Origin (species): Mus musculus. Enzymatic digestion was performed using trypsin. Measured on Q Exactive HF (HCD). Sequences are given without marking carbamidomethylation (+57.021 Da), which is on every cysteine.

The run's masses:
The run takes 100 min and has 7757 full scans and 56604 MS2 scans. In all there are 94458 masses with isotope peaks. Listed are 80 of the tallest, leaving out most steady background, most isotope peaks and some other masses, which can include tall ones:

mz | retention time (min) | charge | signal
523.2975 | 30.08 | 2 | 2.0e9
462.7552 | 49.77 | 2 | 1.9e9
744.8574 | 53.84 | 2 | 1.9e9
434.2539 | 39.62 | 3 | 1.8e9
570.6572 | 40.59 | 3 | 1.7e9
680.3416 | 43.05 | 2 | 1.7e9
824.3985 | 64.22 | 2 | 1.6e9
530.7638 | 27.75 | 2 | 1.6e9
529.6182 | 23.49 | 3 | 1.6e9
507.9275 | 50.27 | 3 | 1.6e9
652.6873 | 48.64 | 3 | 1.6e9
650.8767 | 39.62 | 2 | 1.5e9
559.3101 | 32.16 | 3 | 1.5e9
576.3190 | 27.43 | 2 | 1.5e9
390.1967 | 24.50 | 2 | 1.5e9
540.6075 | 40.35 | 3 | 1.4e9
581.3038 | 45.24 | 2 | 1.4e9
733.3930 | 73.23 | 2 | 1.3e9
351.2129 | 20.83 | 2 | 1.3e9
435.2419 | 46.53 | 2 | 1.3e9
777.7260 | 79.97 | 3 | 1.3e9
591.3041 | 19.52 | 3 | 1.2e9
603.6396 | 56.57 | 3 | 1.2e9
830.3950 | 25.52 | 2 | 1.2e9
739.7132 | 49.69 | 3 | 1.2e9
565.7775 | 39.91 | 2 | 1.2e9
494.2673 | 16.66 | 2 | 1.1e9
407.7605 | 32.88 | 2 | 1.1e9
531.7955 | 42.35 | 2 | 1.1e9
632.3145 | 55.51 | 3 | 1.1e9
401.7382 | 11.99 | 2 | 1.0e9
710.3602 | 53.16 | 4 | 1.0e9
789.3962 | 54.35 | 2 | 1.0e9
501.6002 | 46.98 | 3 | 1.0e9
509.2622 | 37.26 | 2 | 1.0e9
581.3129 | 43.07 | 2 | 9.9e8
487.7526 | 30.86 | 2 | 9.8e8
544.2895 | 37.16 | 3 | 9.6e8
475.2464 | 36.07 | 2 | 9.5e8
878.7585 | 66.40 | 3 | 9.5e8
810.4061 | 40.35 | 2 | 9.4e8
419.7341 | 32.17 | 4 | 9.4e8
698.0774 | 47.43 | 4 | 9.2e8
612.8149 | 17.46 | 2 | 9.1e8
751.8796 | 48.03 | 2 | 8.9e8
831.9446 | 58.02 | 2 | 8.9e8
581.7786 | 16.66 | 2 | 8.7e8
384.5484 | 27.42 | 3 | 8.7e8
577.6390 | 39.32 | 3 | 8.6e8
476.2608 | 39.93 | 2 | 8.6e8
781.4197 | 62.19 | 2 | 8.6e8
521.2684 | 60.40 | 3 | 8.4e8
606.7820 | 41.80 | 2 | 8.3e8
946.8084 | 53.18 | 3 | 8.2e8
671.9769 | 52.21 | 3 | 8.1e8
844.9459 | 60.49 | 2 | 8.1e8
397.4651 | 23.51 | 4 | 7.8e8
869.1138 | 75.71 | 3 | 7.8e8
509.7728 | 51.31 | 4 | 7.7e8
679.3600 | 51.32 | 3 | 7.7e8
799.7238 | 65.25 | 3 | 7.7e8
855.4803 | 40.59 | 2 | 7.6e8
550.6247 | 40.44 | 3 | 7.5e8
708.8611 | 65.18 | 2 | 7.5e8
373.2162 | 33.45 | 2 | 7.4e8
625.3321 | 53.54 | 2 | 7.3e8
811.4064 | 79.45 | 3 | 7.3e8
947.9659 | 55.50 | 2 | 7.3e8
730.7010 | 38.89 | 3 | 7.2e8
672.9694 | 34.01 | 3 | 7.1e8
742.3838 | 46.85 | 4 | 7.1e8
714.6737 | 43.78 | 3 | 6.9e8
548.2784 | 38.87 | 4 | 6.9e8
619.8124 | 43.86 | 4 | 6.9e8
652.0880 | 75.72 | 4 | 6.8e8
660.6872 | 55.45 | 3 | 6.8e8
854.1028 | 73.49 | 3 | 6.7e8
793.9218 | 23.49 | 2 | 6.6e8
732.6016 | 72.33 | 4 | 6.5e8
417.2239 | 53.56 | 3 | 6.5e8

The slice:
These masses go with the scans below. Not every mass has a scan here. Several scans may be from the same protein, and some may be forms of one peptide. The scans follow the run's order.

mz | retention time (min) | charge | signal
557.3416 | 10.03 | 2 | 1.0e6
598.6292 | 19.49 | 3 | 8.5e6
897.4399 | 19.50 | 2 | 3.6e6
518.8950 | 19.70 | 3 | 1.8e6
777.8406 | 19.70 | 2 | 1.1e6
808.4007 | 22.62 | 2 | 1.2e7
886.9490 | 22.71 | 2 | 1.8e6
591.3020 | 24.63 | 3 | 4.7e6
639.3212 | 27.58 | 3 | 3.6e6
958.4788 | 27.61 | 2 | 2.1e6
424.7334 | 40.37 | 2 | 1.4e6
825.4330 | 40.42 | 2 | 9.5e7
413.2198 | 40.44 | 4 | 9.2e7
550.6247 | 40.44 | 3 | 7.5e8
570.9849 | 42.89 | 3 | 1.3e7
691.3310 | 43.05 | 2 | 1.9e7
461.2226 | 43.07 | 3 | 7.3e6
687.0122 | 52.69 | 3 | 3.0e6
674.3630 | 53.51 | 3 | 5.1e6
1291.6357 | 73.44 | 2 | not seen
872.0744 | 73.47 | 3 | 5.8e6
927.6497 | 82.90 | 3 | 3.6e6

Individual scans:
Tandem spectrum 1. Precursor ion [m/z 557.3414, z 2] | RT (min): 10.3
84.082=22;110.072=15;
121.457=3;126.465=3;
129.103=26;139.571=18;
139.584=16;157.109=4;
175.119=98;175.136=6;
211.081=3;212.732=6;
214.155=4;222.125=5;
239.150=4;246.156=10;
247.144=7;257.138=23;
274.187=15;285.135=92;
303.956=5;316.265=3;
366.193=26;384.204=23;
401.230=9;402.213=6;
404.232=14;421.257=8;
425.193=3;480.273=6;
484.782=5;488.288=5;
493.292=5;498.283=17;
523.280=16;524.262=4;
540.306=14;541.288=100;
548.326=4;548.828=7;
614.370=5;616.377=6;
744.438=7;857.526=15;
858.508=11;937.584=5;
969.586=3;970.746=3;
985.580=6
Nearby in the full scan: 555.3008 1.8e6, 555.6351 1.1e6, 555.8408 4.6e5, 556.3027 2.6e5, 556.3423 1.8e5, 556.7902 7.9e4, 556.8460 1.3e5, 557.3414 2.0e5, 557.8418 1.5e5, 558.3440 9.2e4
Proposed sequence: KQIQKLEAR (confidence 50%); or KQLQKLEAR (confidence 50%)
Mass alone cannot separate the I and L versions.
From: Myosin-4 (Myh4, Q5SX39) (or a close relative)
Marked peaks, assuming the first: 84.082 immonium K-17; 157.109 y1-18; 175.119 y1; 239.150 b2-18; 246.156 y2; 484.782 y8-17^2; 488.288 y4; 493.292 y8^2; 548.828 prec-17^2; 616.377 y5; 744.438 y6; 857.526 y7; 985.580 y8

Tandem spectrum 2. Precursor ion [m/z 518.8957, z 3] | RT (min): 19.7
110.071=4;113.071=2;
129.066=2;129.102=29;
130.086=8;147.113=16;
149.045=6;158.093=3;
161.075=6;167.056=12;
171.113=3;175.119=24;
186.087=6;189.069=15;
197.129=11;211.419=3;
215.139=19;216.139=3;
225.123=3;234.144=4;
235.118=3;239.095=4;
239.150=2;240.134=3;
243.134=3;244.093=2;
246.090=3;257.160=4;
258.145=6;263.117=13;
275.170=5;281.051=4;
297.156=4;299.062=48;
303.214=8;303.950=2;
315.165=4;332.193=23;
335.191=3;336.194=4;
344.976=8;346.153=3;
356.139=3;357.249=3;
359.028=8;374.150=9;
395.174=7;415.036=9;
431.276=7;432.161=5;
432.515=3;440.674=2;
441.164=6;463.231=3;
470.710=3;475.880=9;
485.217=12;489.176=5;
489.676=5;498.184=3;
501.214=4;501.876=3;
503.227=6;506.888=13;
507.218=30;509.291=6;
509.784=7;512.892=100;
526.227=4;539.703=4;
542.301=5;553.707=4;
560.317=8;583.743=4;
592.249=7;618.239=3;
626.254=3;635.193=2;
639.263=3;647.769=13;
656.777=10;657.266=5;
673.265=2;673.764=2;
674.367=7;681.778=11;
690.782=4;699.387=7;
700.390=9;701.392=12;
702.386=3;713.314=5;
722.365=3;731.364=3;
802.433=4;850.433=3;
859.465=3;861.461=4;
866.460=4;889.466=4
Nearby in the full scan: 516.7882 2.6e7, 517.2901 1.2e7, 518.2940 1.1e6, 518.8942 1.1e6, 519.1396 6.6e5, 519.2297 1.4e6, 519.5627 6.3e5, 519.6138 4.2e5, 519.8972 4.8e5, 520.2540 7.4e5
Proposed sequence: ELENEVENEQKR with a calcium ion in place of two protons (+37.947 Da) (unlocalised) (confidence 90%)
From: Myosin-4 (Myh4, Q5SX39)
Marked peaks: 158.093 y1-17; 175.119 y1; 215.139 a2; 216.139 y3^2; 225.123 b2-18; 243.134 b2; 303.214 y2; 395.174 y9^3; 431.276 y3; 470.710 y7^2; 475.880 y11^3; 512.892 prec-18^3; 526.227 y8-18^2; 542.301 y4-18; 560.317 y4; 583.743 y9-17^2; 592.249 y9^2; 647.769 y10-18^2; 656.777 y10^2; 674.367 y5; 681.778 b11-18^2; 690.782 b11^2; 713.314 y11^2

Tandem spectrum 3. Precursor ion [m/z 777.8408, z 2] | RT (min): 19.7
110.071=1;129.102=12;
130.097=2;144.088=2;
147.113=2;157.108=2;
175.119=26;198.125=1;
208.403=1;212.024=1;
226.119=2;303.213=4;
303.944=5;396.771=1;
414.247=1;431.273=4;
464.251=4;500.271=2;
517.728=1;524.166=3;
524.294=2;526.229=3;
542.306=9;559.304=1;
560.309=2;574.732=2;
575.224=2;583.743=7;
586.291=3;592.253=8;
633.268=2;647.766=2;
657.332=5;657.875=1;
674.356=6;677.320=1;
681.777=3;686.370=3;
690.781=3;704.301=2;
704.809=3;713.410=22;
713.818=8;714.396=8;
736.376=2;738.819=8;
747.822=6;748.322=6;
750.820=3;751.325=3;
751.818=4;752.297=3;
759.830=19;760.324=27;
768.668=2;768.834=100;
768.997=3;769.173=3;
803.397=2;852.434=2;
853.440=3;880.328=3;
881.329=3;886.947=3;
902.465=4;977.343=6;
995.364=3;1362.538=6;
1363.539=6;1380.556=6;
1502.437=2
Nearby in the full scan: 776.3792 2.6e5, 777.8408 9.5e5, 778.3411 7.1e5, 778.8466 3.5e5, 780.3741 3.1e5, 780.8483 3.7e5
Same neutral mass as scan 2, at another charge and at about the same time. A modification may sit on another residue here, which would move the fragments between the two sites. Recurring here: scan 2's b11^2, y1, y2, y3, y4 and y5.
Proposed sequence: ELENEVENEQKR, carrying a potassium ion in place of a proton (+37.956 Da) at an undetermined site (confidence 90%)
From: Myosin-4 (Myh4, Q5SX39)
Marked peaks: 157.108 y1-18; 175.119 y1; 303.213 y2; 414.247 y3-17; 431.273 y3; 524.166 b4; 542.306 y4-18; 560.309 y4; 657.332 y5-17; 674.356 y5; 681.777 b11-18^2; 690.781 b11^2; 752.297 b6; 768.834 prec-18^2; 803.397 y6; 881.329 b7; 902.465 y7; 977.343 b8-18; 995.364 b8; 1362.538 b11-18; 1363.539 b11-17; 1380.556 b11

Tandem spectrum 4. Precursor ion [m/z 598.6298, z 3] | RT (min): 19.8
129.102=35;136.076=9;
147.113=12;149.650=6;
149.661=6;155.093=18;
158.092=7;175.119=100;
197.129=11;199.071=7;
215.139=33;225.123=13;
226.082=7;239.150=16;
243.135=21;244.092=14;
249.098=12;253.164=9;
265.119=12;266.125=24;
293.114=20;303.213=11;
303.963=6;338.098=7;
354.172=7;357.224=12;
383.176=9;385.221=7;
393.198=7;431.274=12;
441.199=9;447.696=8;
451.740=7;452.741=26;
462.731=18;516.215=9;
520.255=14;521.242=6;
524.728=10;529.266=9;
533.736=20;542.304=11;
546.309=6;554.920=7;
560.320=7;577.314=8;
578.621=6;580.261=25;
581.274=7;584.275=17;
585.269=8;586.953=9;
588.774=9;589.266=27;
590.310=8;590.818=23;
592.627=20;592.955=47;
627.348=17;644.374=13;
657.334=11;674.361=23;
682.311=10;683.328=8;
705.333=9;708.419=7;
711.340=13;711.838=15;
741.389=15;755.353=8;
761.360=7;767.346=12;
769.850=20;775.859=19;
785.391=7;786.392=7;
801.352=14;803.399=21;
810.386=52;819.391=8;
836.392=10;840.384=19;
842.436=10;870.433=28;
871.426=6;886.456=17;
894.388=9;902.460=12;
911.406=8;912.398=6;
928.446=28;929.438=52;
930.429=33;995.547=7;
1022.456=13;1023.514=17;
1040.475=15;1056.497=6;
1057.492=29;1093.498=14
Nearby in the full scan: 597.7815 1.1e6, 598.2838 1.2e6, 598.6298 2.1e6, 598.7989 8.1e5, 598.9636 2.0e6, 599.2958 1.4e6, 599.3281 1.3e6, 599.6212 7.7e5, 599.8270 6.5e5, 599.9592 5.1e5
Relative to scan 3, this peptide measures about 239.20 Da heavier. Shared peaks include scan 3's y1, y2, y3, y4, y5, y6 and y7. Moved by the same mass, divided by the ion's charge: scan 3's b11^2 to 810.386 (b13^2 here).
Proposed sequence: VRELENEVENEQKR with a sodium ion in place of a proton (+21.982 Da) (unlocalised) (confidence 90%)
From: Myosin-4 (Myh4, Q5SX39)
Marked peaks: 158.092 y1-17; 175.119 y1; 239.150 b2-17; 303.213 y2; 357.224 a3; 385.221 b3; 393.198 y6-18^2; 431.274 y3; 451.740 y7^2; 542.304 y4-18; 560.320 y4; 584.275 y9^2; 592.627 prec-18^3; 592.955 prec-17^3; 627.348 b5; 657.334 y5-17; 674.361 y5; 682.311 b11^2; 705.333 y11^2; 741.389 b6; 769.850 y12^2; 785.391 y6-18; 803.399 y6; 810.386 b13^2; 902.460 y7

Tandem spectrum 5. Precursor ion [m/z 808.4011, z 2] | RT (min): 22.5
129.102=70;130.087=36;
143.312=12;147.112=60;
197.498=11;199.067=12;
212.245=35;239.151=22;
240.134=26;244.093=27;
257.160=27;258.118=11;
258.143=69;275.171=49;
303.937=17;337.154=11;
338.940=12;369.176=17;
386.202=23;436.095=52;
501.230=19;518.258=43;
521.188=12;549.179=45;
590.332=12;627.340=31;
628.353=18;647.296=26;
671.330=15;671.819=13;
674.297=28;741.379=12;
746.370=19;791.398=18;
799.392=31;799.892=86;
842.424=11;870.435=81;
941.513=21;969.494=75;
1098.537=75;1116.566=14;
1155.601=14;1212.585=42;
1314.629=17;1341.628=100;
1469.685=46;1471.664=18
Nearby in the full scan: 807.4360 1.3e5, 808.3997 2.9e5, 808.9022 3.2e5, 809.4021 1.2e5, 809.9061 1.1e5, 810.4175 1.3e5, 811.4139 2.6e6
Proposed sequence: VRELENEVENEQK (confidence 99%)
From: Myosin-4 (Myh4, Q5SX39)
Marked peaks: 129.102 y1-18; 130.087 y1-17; 147.112 y1; 239.151 b2-17; 244.093 int(EN); 257.160 y2-18; 258.143 y2-17; 275.171 y2; 386.202 y3-18; 501.230 y4-17; 518.258 y4; 627.340 b5; 647.296 y5; 671.330 b11^2; 671.819 y11-18^2; 741.379 b6; 746.370 y6; 799.392 prec-18^2; 799.892 prec-17^2; 870.435 b7; 969.494 b8; 1098.537 b9; 1212.585 b10; 1341.628 b11; 1469.685 b12

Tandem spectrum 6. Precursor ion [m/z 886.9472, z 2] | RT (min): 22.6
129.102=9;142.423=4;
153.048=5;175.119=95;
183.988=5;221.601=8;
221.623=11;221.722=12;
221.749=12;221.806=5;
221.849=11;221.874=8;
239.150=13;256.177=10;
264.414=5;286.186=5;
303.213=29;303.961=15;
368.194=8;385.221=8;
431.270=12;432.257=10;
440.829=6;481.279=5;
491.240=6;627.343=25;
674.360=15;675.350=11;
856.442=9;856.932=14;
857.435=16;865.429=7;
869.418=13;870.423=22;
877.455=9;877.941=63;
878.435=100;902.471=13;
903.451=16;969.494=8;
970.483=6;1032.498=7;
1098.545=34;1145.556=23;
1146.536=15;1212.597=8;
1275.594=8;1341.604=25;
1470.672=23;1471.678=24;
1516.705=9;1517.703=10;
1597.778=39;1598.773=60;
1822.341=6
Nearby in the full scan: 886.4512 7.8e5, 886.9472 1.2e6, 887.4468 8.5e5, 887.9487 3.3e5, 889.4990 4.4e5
Against scan 4, this peptide measures about 20.99 Da lighter. Recurring here: that scan's b3, b5, y1 and y2.
Proposed sequence: VRELENEVENEQ(+0.98)KR (confidence 98%)
From: Myosin-4 (Myh4, Q5SX39)
Marked peaks: 175.119 y1; 239.150 b2-17; 256.177 b2; 286.186 y2-17; 303.213 y2; 368.194 b3-17; 385.221 b3; 432.257 y3; 481.279 b4-17; 627.343 b5; 675.350 y5; 870.423 b7; 877.941 prec-18^2; 878.435 prec-17^2; 903.451 y7; 969.494 b8; 1032.498 y8; 1098.545 b9; 1146.536 y9; 1212.597 b10; 1275.594 y10; 1341.604 b11; 1470.672 b12; 1471.678 b12 iso1; 1517.703 y12; 1598.773 b13

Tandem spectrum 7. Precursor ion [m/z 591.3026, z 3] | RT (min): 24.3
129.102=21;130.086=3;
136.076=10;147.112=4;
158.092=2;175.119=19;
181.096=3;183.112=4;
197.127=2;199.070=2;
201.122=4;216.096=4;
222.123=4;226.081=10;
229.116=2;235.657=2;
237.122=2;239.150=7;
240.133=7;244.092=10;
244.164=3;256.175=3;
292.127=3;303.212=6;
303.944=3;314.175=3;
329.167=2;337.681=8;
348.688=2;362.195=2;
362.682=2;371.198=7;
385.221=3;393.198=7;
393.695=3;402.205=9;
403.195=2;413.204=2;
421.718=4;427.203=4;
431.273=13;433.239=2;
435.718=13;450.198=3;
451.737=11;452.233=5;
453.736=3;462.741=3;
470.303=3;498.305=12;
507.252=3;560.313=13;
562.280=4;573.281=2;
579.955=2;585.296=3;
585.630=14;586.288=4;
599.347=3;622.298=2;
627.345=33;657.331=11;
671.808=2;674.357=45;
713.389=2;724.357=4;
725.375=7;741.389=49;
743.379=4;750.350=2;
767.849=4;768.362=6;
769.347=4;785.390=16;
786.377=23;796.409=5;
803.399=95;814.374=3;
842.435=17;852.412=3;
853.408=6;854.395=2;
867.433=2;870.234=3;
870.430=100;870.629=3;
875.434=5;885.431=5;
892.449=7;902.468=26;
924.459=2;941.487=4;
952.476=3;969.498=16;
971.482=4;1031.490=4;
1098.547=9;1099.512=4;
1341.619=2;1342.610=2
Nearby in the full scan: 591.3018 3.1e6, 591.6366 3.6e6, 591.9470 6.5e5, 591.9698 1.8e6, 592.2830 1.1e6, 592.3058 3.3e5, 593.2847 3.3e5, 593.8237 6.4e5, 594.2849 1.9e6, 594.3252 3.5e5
Against scan 6, the neutral mass is about 0.99 Da lighter. The peaks in common include scan 6's b3, b5, b7, b8, b9, b11, y1 and y2. Shifted by that mass: that scan's y3 to 431.273, y5 to 674.357, y7 to 902.468.
Proposed sequence: VRELENEVENEQKR (confidence 99%)
From: Myosin-4 (Myh4, Q5SX39)
Marked peaks: 158.092 y1-17; 175.119 y1; 201.122 int(EV-28); 216.096 int(EN-28); 226.081 int(EN-18); 229.116 int(EV); 239.150 b2-17; 244.092 int(EN); 256.175 b2; 303.212 y2; 314.175 b5^2; 329.167 y5-17^2; 337.681 y5^2; 362.195 b6-18^2; 362.682 b6-17^2; 371.198 b6^2; 385.221 b3; 393.198 y6-18^2; 393.695 y6-17^2; 402.205 y6^2; 427.203 b7-17^2; 431.273 y3; 435.718 b7^2; 451.737 y7^2; 498.305 b4; 507.252 y8-18^2; 560.313 y4; 573.281 y9^2; 585.296 prec-18^3; 585.630 prec-17^3; 599.347 a5; 627.345 b5; 657.331 y5-17; 674.357 y5; 713.389 a6; 724.357 b6-17; 741.389 b6; 750.350 y12-17^2; 785.390 y6-18; 786.377 y6-17; 803.399 y6; 842.435 a7; 852.412 b7-18; 853.408 b7-17; 870.430 b7; 885.431 y7-17; 902.468 y7; 952.476 b8-17; 969.498 b8; 1098.547 b9; 1341.619 b11

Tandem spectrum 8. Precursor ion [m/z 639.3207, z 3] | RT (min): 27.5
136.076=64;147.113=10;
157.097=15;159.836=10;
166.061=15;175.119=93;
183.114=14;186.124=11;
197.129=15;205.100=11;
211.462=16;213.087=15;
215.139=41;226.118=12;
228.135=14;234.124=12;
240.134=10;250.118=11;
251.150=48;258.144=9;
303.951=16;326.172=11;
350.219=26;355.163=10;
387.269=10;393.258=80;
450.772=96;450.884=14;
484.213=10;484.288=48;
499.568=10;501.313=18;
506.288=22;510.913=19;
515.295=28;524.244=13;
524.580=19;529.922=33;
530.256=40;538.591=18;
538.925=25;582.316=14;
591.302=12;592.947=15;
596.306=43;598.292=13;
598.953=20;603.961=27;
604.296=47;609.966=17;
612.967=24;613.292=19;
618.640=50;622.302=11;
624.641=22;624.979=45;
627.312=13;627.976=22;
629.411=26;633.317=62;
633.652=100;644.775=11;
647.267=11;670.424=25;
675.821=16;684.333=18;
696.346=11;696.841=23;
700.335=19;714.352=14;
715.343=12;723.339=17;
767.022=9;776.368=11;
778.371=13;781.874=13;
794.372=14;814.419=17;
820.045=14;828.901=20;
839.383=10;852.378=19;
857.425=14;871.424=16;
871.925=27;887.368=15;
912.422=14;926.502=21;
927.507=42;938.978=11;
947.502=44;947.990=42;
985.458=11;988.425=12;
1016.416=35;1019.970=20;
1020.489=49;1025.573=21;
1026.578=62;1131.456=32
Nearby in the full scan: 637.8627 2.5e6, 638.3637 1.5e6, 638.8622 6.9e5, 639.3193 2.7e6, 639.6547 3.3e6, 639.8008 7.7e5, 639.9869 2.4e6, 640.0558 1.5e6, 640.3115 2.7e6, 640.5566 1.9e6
Proposed sequence: ELTYQTEEDRKNVLR with a sodium ion in place of a proton (+21.982 Da); the site is not settled (confidence 90%)
From: Myosin-4 (Myh4, Q5SX39) (or a close relative)
Marked peaks: 136.076 immonium Y; 175.119 y1; 215.139 a2; 326.172 b3-18; 387.269 y3; 393.258 y6^2; 450.772 y7^2; 484.288 y4-17; 501.313 y4; 506.288 y8-18^2; 515.295 y8^2; 596.306 y14^3; 629.411 y5; 633.317 prec-18^3; 633.652 prec-17^3; 696.346 y11-18^2; 696.841 y11-17^2; 778.371 y12-17^2; 828.901 y13-17^2; 871.424 b14^2; 871.925 b14^2 iso1; 887.368 b7; 988.425 a8; 1016.416 b8; 1131.456 b9

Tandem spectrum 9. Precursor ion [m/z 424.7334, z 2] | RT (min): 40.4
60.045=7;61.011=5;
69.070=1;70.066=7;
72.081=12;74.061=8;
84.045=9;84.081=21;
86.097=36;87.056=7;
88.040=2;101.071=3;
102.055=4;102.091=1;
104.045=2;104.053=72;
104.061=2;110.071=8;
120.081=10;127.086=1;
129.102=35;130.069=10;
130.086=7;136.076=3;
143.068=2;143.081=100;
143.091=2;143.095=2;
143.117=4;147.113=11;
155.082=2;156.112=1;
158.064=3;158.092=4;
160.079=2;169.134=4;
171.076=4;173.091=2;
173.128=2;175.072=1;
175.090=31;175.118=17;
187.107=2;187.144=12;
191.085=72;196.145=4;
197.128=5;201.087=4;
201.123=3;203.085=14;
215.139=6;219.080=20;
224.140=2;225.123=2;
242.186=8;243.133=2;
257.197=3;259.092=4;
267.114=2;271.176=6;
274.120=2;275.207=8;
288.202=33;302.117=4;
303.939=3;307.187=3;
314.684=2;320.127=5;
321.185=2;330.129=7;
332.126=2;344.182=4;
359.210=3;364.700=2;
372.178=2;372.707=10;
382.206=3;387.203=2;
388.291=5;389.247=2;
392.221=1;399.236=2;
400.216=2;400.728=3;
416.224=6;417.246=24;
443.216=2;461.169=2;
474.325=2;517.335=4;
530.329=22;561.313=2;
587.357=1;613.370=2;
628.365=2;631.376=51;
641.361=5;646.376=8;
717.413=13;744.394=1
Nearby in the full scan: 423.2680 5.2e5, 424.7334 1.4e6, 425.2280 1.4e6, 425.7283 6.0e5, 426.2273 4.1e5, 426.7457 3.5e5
Proposed sequence: MAEELKK (confidence 95%)
From: Myosin-4 (Myh4, Q5SX39) (or a close relative)
Marked peaks: 84.045 immonium E-18; 84.081 immonium K-17; 86.097 immonium L/I; 102.055 immonium E; 104.053 immonium M; 129.102 y1-18; 130.086 y1-17; 147.113 y1; 175.090 a2; 203.085 b2; 257.197 y2-18; 275.207 y2; 314.684 y5-18^2; 330.129 int(AEE); 332.126 b3; 359.210 y6^2; 372.178 int(EEL); 388.291 y3; 443.216 int(AEEL); 461.169 b4; 517.335 y4; 628.365 y5-18; 646.376 y5; 717.413 y6

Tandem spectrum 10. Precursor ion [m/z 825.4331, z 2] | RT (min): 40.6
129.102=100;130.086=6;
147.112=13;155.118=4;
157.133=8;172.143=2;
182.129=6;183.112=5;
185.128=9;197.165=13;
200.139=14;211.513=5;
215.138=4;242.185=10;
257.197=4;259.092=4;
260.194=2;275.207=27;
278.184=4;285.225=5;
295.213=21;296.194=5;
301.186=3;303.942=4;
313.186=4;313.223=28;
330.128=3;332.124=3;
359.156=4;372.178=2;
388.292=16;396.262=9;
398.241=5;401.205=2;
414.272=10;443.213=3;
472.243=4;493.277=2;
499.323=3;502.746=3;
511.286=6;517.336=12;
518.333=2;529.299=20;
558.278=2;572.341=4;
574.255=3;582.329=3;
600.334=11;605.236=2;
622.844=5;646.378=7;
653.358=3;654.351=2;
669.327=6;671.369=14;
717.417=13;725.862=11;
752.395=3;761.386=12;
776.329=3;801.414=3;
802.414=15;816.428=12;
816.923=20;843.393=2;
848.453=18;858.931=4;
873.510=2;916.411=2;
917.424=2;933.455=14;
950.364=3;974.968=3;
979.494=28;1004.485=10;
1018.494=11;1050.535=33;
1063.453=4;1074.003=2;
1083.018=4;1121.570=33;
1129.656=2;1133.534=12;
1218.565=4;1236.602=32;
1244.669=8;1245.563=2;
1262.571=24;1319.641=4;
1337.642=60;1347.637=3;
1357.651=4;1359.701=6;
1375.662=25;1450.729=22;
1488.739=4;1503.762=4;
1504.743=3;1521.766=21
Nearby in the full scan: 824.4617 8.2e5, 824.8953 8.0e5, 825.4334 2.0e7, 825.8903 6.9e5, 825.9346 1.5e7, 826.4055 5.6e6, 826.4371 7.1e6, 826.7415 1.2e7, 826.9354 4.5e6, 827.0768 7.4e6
Compared with scan 9, this peptide measures about 801.40 Da heavier. Shared peaks include that scan's y1, y2, y3, y4, y5 and y6. Moved by the same mass: that scan's b2 to 1004.485 (b10 here), b3 to 1133.534 (b11 here), b4 to 1262.571 (b12 here).
Proposed sequence: KAITDAAMMAEELKK (confidence 99%)
From: Myosin-4 (Myh4, Q5SX39) (or a close relative)
Marked peaks: 129.102 y1-18; 130.086 y1-17; 147.112 y1; 157.133 int(AI-28); 172.143 a2; 182.129 b2-18; 183.112 b2-17; 185.128 int(AI); 200.139 b2; 215.138 int(IT); 242.185 int(LK); 257.197 y2-18; 259.092 int(EE); 275.207 y2; 285.225 a3; 295.213 b3-18; 296.194 b3-17; 313.223 b3; 330.128 int(AEE); 359.156 int(TDAA); 372.178 int(EEL); 388.292 y3; 396.262 b4-18; 401.205 int(AITD); 414.272 b4; 443.213 int(AEEL); 499.323 y4-18; 502.746 b10^2; 511.286 b5-18; 517.336 y4; 529.299 b5; 572.341 a6; 582.329 b6-18; 600.334 b6; 646.378 y5; 653.358 b7-18; 654.351 b7-17; 669.327 y12^2; 671.369 b7; 717.417 y6; 725.862 y13^2; 761.386 y14^2; 802.414 b8; 816.428 prec-18^2; 816.923 prec-17^2; 848.453 y7; 933.455 b9; 979.494 y8; 1004.485 b10; 1050.535 y9; 1121.570 y10; 1133.534 b11; 1236.602 y11; 1245.563 b12-17; 1262.571 b12; 1319.641 y12-18; 1337.642 y12; 1357.651 b13-18; 1375.662 b13; 1450.729 y13; 1503.762 b14; 1504.743 y14-17; 1521.766 y14

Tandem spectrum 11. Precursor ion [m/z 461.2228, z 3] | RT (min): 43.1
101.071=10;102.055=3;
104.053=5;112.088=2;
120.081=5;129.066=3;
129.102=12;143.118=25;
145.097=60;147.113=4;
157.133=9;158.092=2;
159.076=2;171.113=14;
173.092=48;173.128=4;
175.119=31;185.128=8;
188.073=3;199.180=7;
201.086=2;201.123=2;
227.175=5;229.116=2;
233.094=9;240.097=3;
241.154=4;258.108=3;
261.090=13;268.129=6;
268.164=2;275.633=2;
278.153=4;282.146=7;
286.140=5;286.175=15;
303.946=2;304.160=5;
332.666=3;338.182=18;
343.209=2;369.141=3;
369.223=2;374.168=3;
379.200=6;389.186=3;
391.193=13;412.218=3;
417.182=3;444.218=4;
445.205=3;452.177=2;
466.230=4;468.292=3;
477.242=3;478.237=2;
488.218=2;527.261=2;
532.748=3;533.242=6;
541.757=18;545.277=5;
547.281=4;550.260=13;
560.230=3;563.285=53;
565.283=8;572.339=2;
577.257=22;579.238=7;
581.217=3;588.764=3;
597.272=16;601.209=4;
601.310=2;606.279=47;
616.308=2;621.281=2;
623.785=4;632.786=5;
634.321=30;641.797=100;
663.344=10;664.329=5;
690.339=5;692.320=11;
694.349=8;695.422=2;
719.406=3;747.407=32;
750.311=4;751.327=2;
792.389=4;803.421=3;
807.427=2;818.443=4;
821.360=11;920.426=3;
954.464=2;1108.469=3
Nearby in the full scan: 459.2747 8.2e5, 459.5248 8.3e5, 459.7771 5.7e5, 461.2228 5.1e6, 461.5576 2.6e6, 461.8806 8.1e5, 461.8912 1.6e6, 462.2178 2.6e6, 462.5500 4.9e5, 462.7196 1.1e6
Proposed sequence: VAEQELLDASER + a sodium ion in place of a proton (+21.982 Da) (site open) (confidence 90%)
From: Myosin-4 (Myh4, Q5SX39)
Marked peaks: 101.071 immonium Q; 102.055 immonium E; 112.088 immonium R-17; 143.118 a2; 158.092 y1-17; 171.113 b2; 175.119 y1; 282.146 b3-18; 304.160 y2; 374.168 y3-17; 391.193 y3; 444.218 y4-18; 445.205 y4-17; 532.748 y9-18^2; 533.242 y9-17^2; 541.757 y9^2; 560.230 y5-17; 577.257 y5; 579.238 b5; 597.272 y10-18^2; 606.279 y10^2; 632.786 y11-18^2; 641.797 y11^2; 664.329 a6; 690.339 y6; 692.320 b6; 803.421 y7; 920.426 b8

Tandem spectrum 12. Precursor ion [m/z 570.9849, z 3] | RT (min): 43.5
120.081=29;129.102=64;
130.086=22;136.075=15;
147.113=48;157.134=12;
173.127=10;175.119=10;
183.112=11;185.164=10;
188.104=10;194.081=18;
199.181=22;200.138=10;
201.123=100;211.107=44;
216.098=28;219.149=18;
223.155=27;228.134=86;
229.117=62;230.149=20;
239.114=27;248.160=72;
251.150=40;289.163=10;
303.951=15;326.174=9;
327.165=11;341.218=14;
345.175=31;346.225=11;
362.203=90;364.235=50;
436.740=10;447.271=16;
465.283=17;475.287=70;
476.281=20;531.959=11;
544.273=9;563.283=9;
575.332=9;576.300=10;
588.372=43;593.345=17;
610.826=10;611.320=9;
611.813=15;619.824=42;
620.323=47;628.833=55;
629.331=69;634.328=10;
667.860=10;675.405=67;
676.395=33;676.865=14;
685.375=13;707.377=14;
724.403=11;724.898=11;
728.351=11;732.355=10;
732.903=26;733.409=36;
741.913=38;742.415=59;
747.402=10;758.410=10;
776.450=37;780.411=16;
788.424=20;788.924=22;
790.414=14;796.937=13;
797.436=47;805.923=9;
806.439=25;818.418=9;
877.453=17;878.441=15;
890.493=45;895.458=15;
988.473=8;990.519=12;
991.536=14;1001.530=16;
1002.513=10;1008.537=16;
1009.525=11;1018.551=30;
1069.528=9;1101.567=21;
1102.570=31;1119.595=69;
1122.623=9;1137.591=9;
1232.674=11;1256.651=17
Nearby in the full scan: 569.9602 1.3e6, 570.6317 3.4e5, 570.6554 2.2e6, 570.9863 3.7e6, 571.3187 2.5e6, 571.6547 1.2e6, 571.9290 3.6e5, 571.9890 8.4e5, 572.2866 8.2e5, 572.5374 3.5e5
Proposed sequence: VQLLHTQNTSLINTK with an M+1 precursor (confidence 60%); or VQ(+0.98)LLHTQNTSLINTK (confidence 25%)
The 1 Da shift has two readings: isotope or deamidation.
From: Myosin-4 (Myh4, Q5SX39) (or a close relative)
Marked peaks, assuming the first: 129.102 y1-18; 130.086 y1-17; 147.113 y1; 173.127 int(SL-28); 183.112 int(SL-18); 188.104 int(NT-28); 200.138 a2; 201.123 int(SL); 211.107 b2-17; 216.098 int(NT); 223.155 int(LH-28); 228.134 b2; 230.149 y2-18; 239.114 int(HT); 248.160 y2; 251.150 int(LH); 341.218 b3; 345.175 y3-17; 362.203 y3; 364.235 int(LLH); 465.283 int(LLHT); 475.287 y4; 588.372 y5; 619.824 y11-18^2; 620.323 y11-17^2; 628.833 y11^2; 629.331 y11^2 iso1; 675.405 y6; 676.865 y12-17^2; 685.375 y12^2; 733.409 y13-17^2; 741.913 y13^2; 742.415 y13^2 iso1; 776.450 y7; 796.937 y14-18^2; 797.436 y14-17^2; 890.493 y8; 1001.530 y9-17; 1018.551 y9; 1102.570 y10-17; 1119.595 y10; 1256.651 y11

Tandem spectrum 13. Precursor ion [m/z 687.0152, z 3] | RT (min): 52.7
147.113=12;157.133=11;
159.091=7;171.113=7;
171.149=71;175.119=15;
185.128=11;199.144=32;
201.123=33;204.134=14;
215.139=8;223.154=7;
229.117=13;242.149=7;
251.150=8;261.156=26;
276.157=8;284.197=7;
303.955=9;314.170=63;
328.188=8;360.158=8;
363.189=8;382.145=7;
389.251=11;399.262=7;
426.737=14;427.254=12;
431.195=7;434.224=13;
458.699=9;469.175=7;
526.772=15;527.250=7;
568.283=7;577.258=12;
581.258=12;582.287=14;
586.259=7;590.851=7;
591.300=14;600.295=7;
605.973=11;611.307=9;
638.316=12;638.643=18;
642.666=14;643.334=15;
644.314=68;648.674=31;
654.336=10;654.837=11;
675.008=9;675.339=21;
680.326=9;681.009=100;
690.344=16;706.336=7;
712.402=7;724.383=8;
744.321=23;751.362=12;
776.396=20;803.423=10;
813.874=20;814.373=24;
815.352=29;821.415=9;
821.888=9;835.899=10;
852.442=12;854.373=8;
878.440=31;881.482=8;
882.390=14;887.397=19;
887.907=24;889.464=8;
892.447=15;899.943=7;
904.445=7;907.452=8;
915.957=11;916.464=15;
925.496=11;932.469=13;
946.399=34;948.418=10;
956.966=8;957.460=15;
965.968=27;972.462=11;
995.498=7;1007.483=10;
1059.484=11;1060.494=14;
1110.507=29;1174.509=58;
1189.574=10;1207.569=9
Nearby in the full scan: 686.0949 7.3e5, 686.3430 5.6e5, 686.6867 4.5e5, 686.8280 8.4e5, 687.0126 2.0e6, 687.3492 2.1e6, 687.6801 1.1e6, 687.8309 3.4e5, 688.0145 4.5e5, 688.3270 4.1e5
Proposed sequence: unknown

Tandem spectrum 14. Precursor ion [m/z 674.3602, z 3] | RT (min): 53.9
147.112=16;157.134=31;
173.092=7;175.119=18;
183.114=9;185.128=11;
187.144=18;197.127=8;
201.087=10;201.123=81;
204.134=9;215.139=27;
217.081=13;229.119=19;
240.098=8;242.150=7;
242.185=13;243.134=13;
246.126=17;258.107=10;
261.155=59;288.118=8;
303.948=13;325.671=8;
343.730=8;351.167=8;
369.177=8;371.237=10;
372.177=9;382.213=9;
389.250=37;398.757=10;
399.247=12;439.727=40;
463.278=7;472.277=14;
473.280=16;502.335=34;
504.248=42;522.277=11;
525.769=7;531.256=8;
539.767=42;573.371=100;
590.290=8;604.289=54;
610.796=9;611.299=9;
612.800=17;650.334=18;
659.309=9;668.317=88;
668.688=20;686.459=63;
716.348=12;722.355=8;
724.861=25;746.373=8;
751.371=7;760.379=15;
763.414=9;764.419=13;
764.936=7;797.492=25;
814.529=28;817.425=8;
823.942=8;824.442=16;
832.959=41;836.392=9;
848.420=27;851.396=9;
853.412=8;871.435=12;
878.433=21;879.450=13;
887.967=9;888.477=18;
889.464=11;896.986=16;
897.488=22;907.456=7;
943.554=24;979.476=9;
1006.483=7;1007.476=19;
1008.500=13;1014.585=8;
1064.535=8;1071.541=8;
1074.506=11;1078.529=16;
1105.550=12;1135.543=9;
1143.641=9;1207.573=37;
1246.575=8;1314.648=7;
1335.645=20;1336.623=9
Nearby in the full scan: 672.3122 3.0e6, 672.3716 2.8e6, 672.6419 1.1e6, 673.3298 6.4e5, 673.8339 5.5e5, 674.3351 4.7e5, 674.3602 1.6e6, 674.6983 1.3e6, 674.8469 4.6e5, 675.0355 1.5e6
Proposed sequence: DLQHRLDEAEQLALKGGK (confidence 45%); or DLQHRLDEAEQIALKGGK (confidence 45%)
Mass alone cannot separate the I and L versions.
From: Myosin-4 (Myh4, Q5SX39) (or a close relative)
Marked peaks, assuming the first: 147.112 y1; 157.134 int(LA-28); 173.092 int(EA-28); 185.128 int(LA); 201.087 int(EA); 201.123 a2; 204.134 y2; 229.119 b2; 240.098 int(EQ-18); 242.150 int(LQ); 242.185 int(LK); 258.107 int(EQ); 261.155 y3; 325.671 b5^2; 343.730 y7^2; 371.237 y4-18; 382.213 b6^2; 389.250 y4; 399.247 y8-17^2; 439.727 b7^2; 463.278 y9-18^2; 472.277 y9^2; 502.335 y5; 504.248 b8^2; 522.277 int(HRLD); 531.256 b9-17^2; 539.767 b9^2; 573.371 y6; 604.289 b10^2; 650.334 b5; 659.309 b11-18^2; 668.317 b11^2; 668.688 prec-17^3; 686.459 y7; 716.348 b12-17^2; 724.861 b12^2; 751.371 b13-18^2; 760.379 b13^2; 763.414 b6; 764.419 y14^2; 797.492 y8-17; 823.942 y15-18^2; 824.442 y15-17^2; 832.959 y15^2; 887.967 y16-18^2; 888.477 y16-17^2; 896.986 y16^2; 897.488 y16^2 iso1; 943.554 y9; 1007.476 b8; 1014.585 y10; 1078.529 b9; 1143.641 y11; 1207.573 b10

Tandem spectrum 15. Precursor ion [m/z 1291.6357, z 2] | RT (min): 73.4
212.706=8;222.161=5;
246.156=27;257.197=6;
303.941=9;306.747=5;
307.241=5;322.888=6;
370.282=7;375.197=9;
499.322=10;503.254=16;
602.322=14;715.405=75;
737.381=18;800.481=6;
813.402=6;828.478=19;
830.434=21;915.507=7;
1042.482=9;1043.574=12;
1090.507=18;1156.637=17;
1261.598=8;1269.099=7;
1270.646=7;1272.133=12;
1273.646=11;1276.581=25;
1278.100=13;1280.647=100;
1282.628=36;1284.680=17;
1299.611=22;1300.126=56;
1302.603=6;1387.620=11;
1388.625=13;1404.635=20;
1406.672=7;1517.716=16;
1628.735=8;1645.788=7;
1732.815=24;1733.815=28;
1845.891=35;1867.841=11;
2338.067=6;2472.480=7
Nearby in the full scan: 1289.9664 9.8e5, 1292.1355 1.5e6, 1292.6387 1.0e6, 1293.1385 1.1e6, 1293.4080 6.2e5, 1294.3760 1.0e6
Proposed sequence: KKLETDISQIQGEMEDIVQEAR and a sodium ion in place of a proton (+21.982 Da), position not fixed by the fragments (confidence 90%)
From: Myosin-4 (Myh4, Q5SX39) (or a close relative)
Marked peaks: 246.156 y2; 257.197 b2; 370.282 b3; 375.197 y3; 499.322 b4; 503.254 y4; 602.322 y5; 715.405 y6; 737.381 b6; 813.402 y7-17; 830.434 y7; 1042.482 y18^2; 1090.507 y9; 1276.581 y11; 1282.628 prec-18^2; 1387.620 y12-17; 1388.625 y12-17 iso1; 1404.635 y12; 1517.716 y13; 1628.735 y14-17; 1645.788 y14; 1732.815 y15; 1733.815 y15 iso1; 1845.891 y16; 1867.841 b16

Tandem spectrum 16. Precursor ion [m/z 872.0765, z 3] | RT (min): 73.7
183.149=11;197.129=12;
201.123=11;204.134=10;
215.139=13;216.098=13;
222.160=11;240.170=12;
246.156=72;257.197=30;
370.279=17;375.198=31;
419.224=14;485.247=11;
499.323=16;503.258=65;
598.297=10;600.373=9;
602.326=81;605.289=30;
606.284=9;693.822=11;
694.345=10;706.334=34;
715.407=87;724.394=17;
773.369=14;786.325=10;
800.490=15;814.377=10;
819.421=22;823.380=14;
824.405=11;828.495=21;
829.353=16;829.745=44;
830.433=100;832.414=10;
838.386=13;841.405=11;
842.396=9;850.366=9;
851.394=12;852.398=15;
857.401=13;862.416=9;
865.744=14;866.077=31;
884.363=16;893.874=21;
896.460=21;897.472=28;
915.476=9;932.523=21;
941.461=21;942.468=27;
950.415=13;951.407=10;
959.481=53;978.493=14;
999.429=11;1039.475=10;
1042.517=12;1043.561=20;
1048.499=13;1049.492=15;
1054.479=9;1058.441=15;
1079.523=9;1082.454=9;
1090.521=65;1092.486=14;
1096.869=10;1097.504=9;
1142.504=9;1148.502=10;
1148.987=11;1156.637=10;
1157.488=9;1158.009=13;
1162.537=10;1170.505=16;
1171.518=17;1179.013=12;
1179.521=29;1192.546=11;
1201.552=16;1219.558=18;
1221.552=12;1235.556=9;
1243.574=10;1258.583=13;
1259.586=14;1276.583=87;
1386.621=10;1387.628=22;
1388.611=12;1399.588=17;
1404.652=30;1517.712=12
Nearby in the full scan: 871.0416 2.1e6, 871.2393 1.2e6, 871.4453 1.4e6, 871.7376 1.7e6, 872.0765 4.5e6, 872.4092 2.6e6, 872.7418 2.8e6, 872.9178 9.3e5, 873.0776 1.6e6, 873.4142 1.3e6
Against scan 15, this peptide measures about 31.95 Da heavier. Recurring here: scan 15's b2, b3, b4, y2, y3, y4, y5 and y7.
Proposed sequence: KKLETDISQIQGEM(+15.99)EDIVQEAR and a calcium ion in place of two protons (+37.947 Da), position not fixed by the fragments (confidence 90%)
From: Myosin-4 (Myh4, Q5SX39) (or a close relative)
Marked peaks: 201.123 int(IS); 216.098 int(SQ); 240.170 b2-17; 246.156 y2; 257.197 b2; 370.279 b3; 375.198 y3; 485.247 y4-18; 499.323 b4; 503.258 y4; 600.373 b5; 602.326 y5; 715.407 b6; 786.325 y13^2; 800.490 a7; 828.495 b7; 830.433 y7; 850.366 y14^2; 866.077 prec-18^3; 893.874 y15^2; 941.461 y8-18; 942.468 y8-17; 950.415 b16^2; 959.481 y8; 999.429 y17-17^2; 1042.517 y9-64; 1043.561 b9; 1156.637 b10; 1170.505 y20-18^2; 1179.521 y20^2; 1243.574 y21^2

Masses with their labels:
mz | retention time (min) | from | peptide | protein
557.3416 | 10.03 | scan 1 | KQIQKLEAR (I or L uncertain) | Myh4 (or a close relative)
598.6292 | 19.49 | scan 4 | VRELENEVENEQKR with a sodium ion in place of a proton (+21.982 Da); the site is not settled | Myh4
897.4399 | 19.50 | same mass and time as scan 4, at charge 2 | VRELENEVENEQKR plus a sodium ion in place of a proton (+21.982 Da), site not determined | Myh4
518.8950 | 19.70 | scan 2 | ELENEVENEQKR with a calcium ion in place of two protons (+37.947 Da) (unlocalised) | Myh4
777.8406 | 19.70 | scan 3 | ELENEVENEQKR, carrying a potassium ion in place of a proton (+37.956 Da) at an undetermined site | Myh4
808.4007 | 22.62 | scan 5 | VRELENEVENEQK | Myh4
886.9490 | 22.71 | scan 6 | VRELENEVENEQ(+0.98)KR | Myh4
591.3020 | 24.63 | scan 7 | VRELENEVENEQKR | Myh4
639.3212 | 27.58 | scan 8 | ELTYQTEEDRKNVLR + a sodium ion in place of a proton (+21.982 Da) (site open) | Myh4 (or a close relative)
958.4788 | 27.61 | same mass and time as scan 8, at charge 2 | ELTYQTEEDRKNVLR and a sodium ion in place of a proton (+21.982 Da), position not fixed by the fragments | Myh4 (or a close relative)
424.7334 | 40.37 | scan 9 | MAEELKK | Myh4 (or a close relative)
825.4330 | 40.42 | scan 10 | KAITDAAMMAEELKK | Myh4 (or a close relative)
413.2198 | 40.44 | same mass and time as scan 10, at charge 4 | KAITDAAMMAEELKK | Myh4 (or a close relative)
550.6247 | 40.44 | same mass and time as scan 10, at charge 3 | KAITDAAMMAEELKK | Myh4 (or a close relative)
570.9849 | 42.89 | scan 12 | VQLLHTQNTSLINTK with an M+1 precursor (uncertain) | Myh4 (or a close relative)
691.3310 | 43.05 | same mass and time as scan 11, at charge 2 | VAEQELLDASER with a sodium ion in place of a proton (+21.982 Da) (unlocalised) | Myh4
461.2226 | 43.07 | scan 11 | VAEQELLDASER, carrying a sodium ion in place of a proton (+21.982 Da) at an undetermined site | Myh4
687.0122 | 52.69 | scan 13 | unassigned | -
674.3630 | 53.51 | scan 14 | DLQHRLDEAEQLALKGGK (I or L uncertain) | Myh4 (or a close relative)
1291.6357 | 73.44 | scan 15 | KKLETDISQIQGEMEDIVQEAR + a sodium ion in place of a proton (+21.982 Da) (site open) | Myh4 (or a close relative)
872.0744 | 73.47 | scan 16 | KKLETDISQIQGEM(+15.99)EDIVQEAR with a calcium ion in place of two protons (+37.947 Da) (unlocalised) | Myh4 (or a close relative)
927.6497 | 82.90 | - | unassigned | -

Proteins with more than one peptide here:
- Scans 1, 2, 3, 4, 5, 6, 7, 8, 9, 10, 11, 12, 14, 15 and 16: 11 peptides of Myosin-4 (Myh4, Q5SX39). These scans cover residues 1705-1753, 1761-1775, 1796-1836 and 1853-1867 of its 1939 residues. 7 of the peptides could also come from a close relative.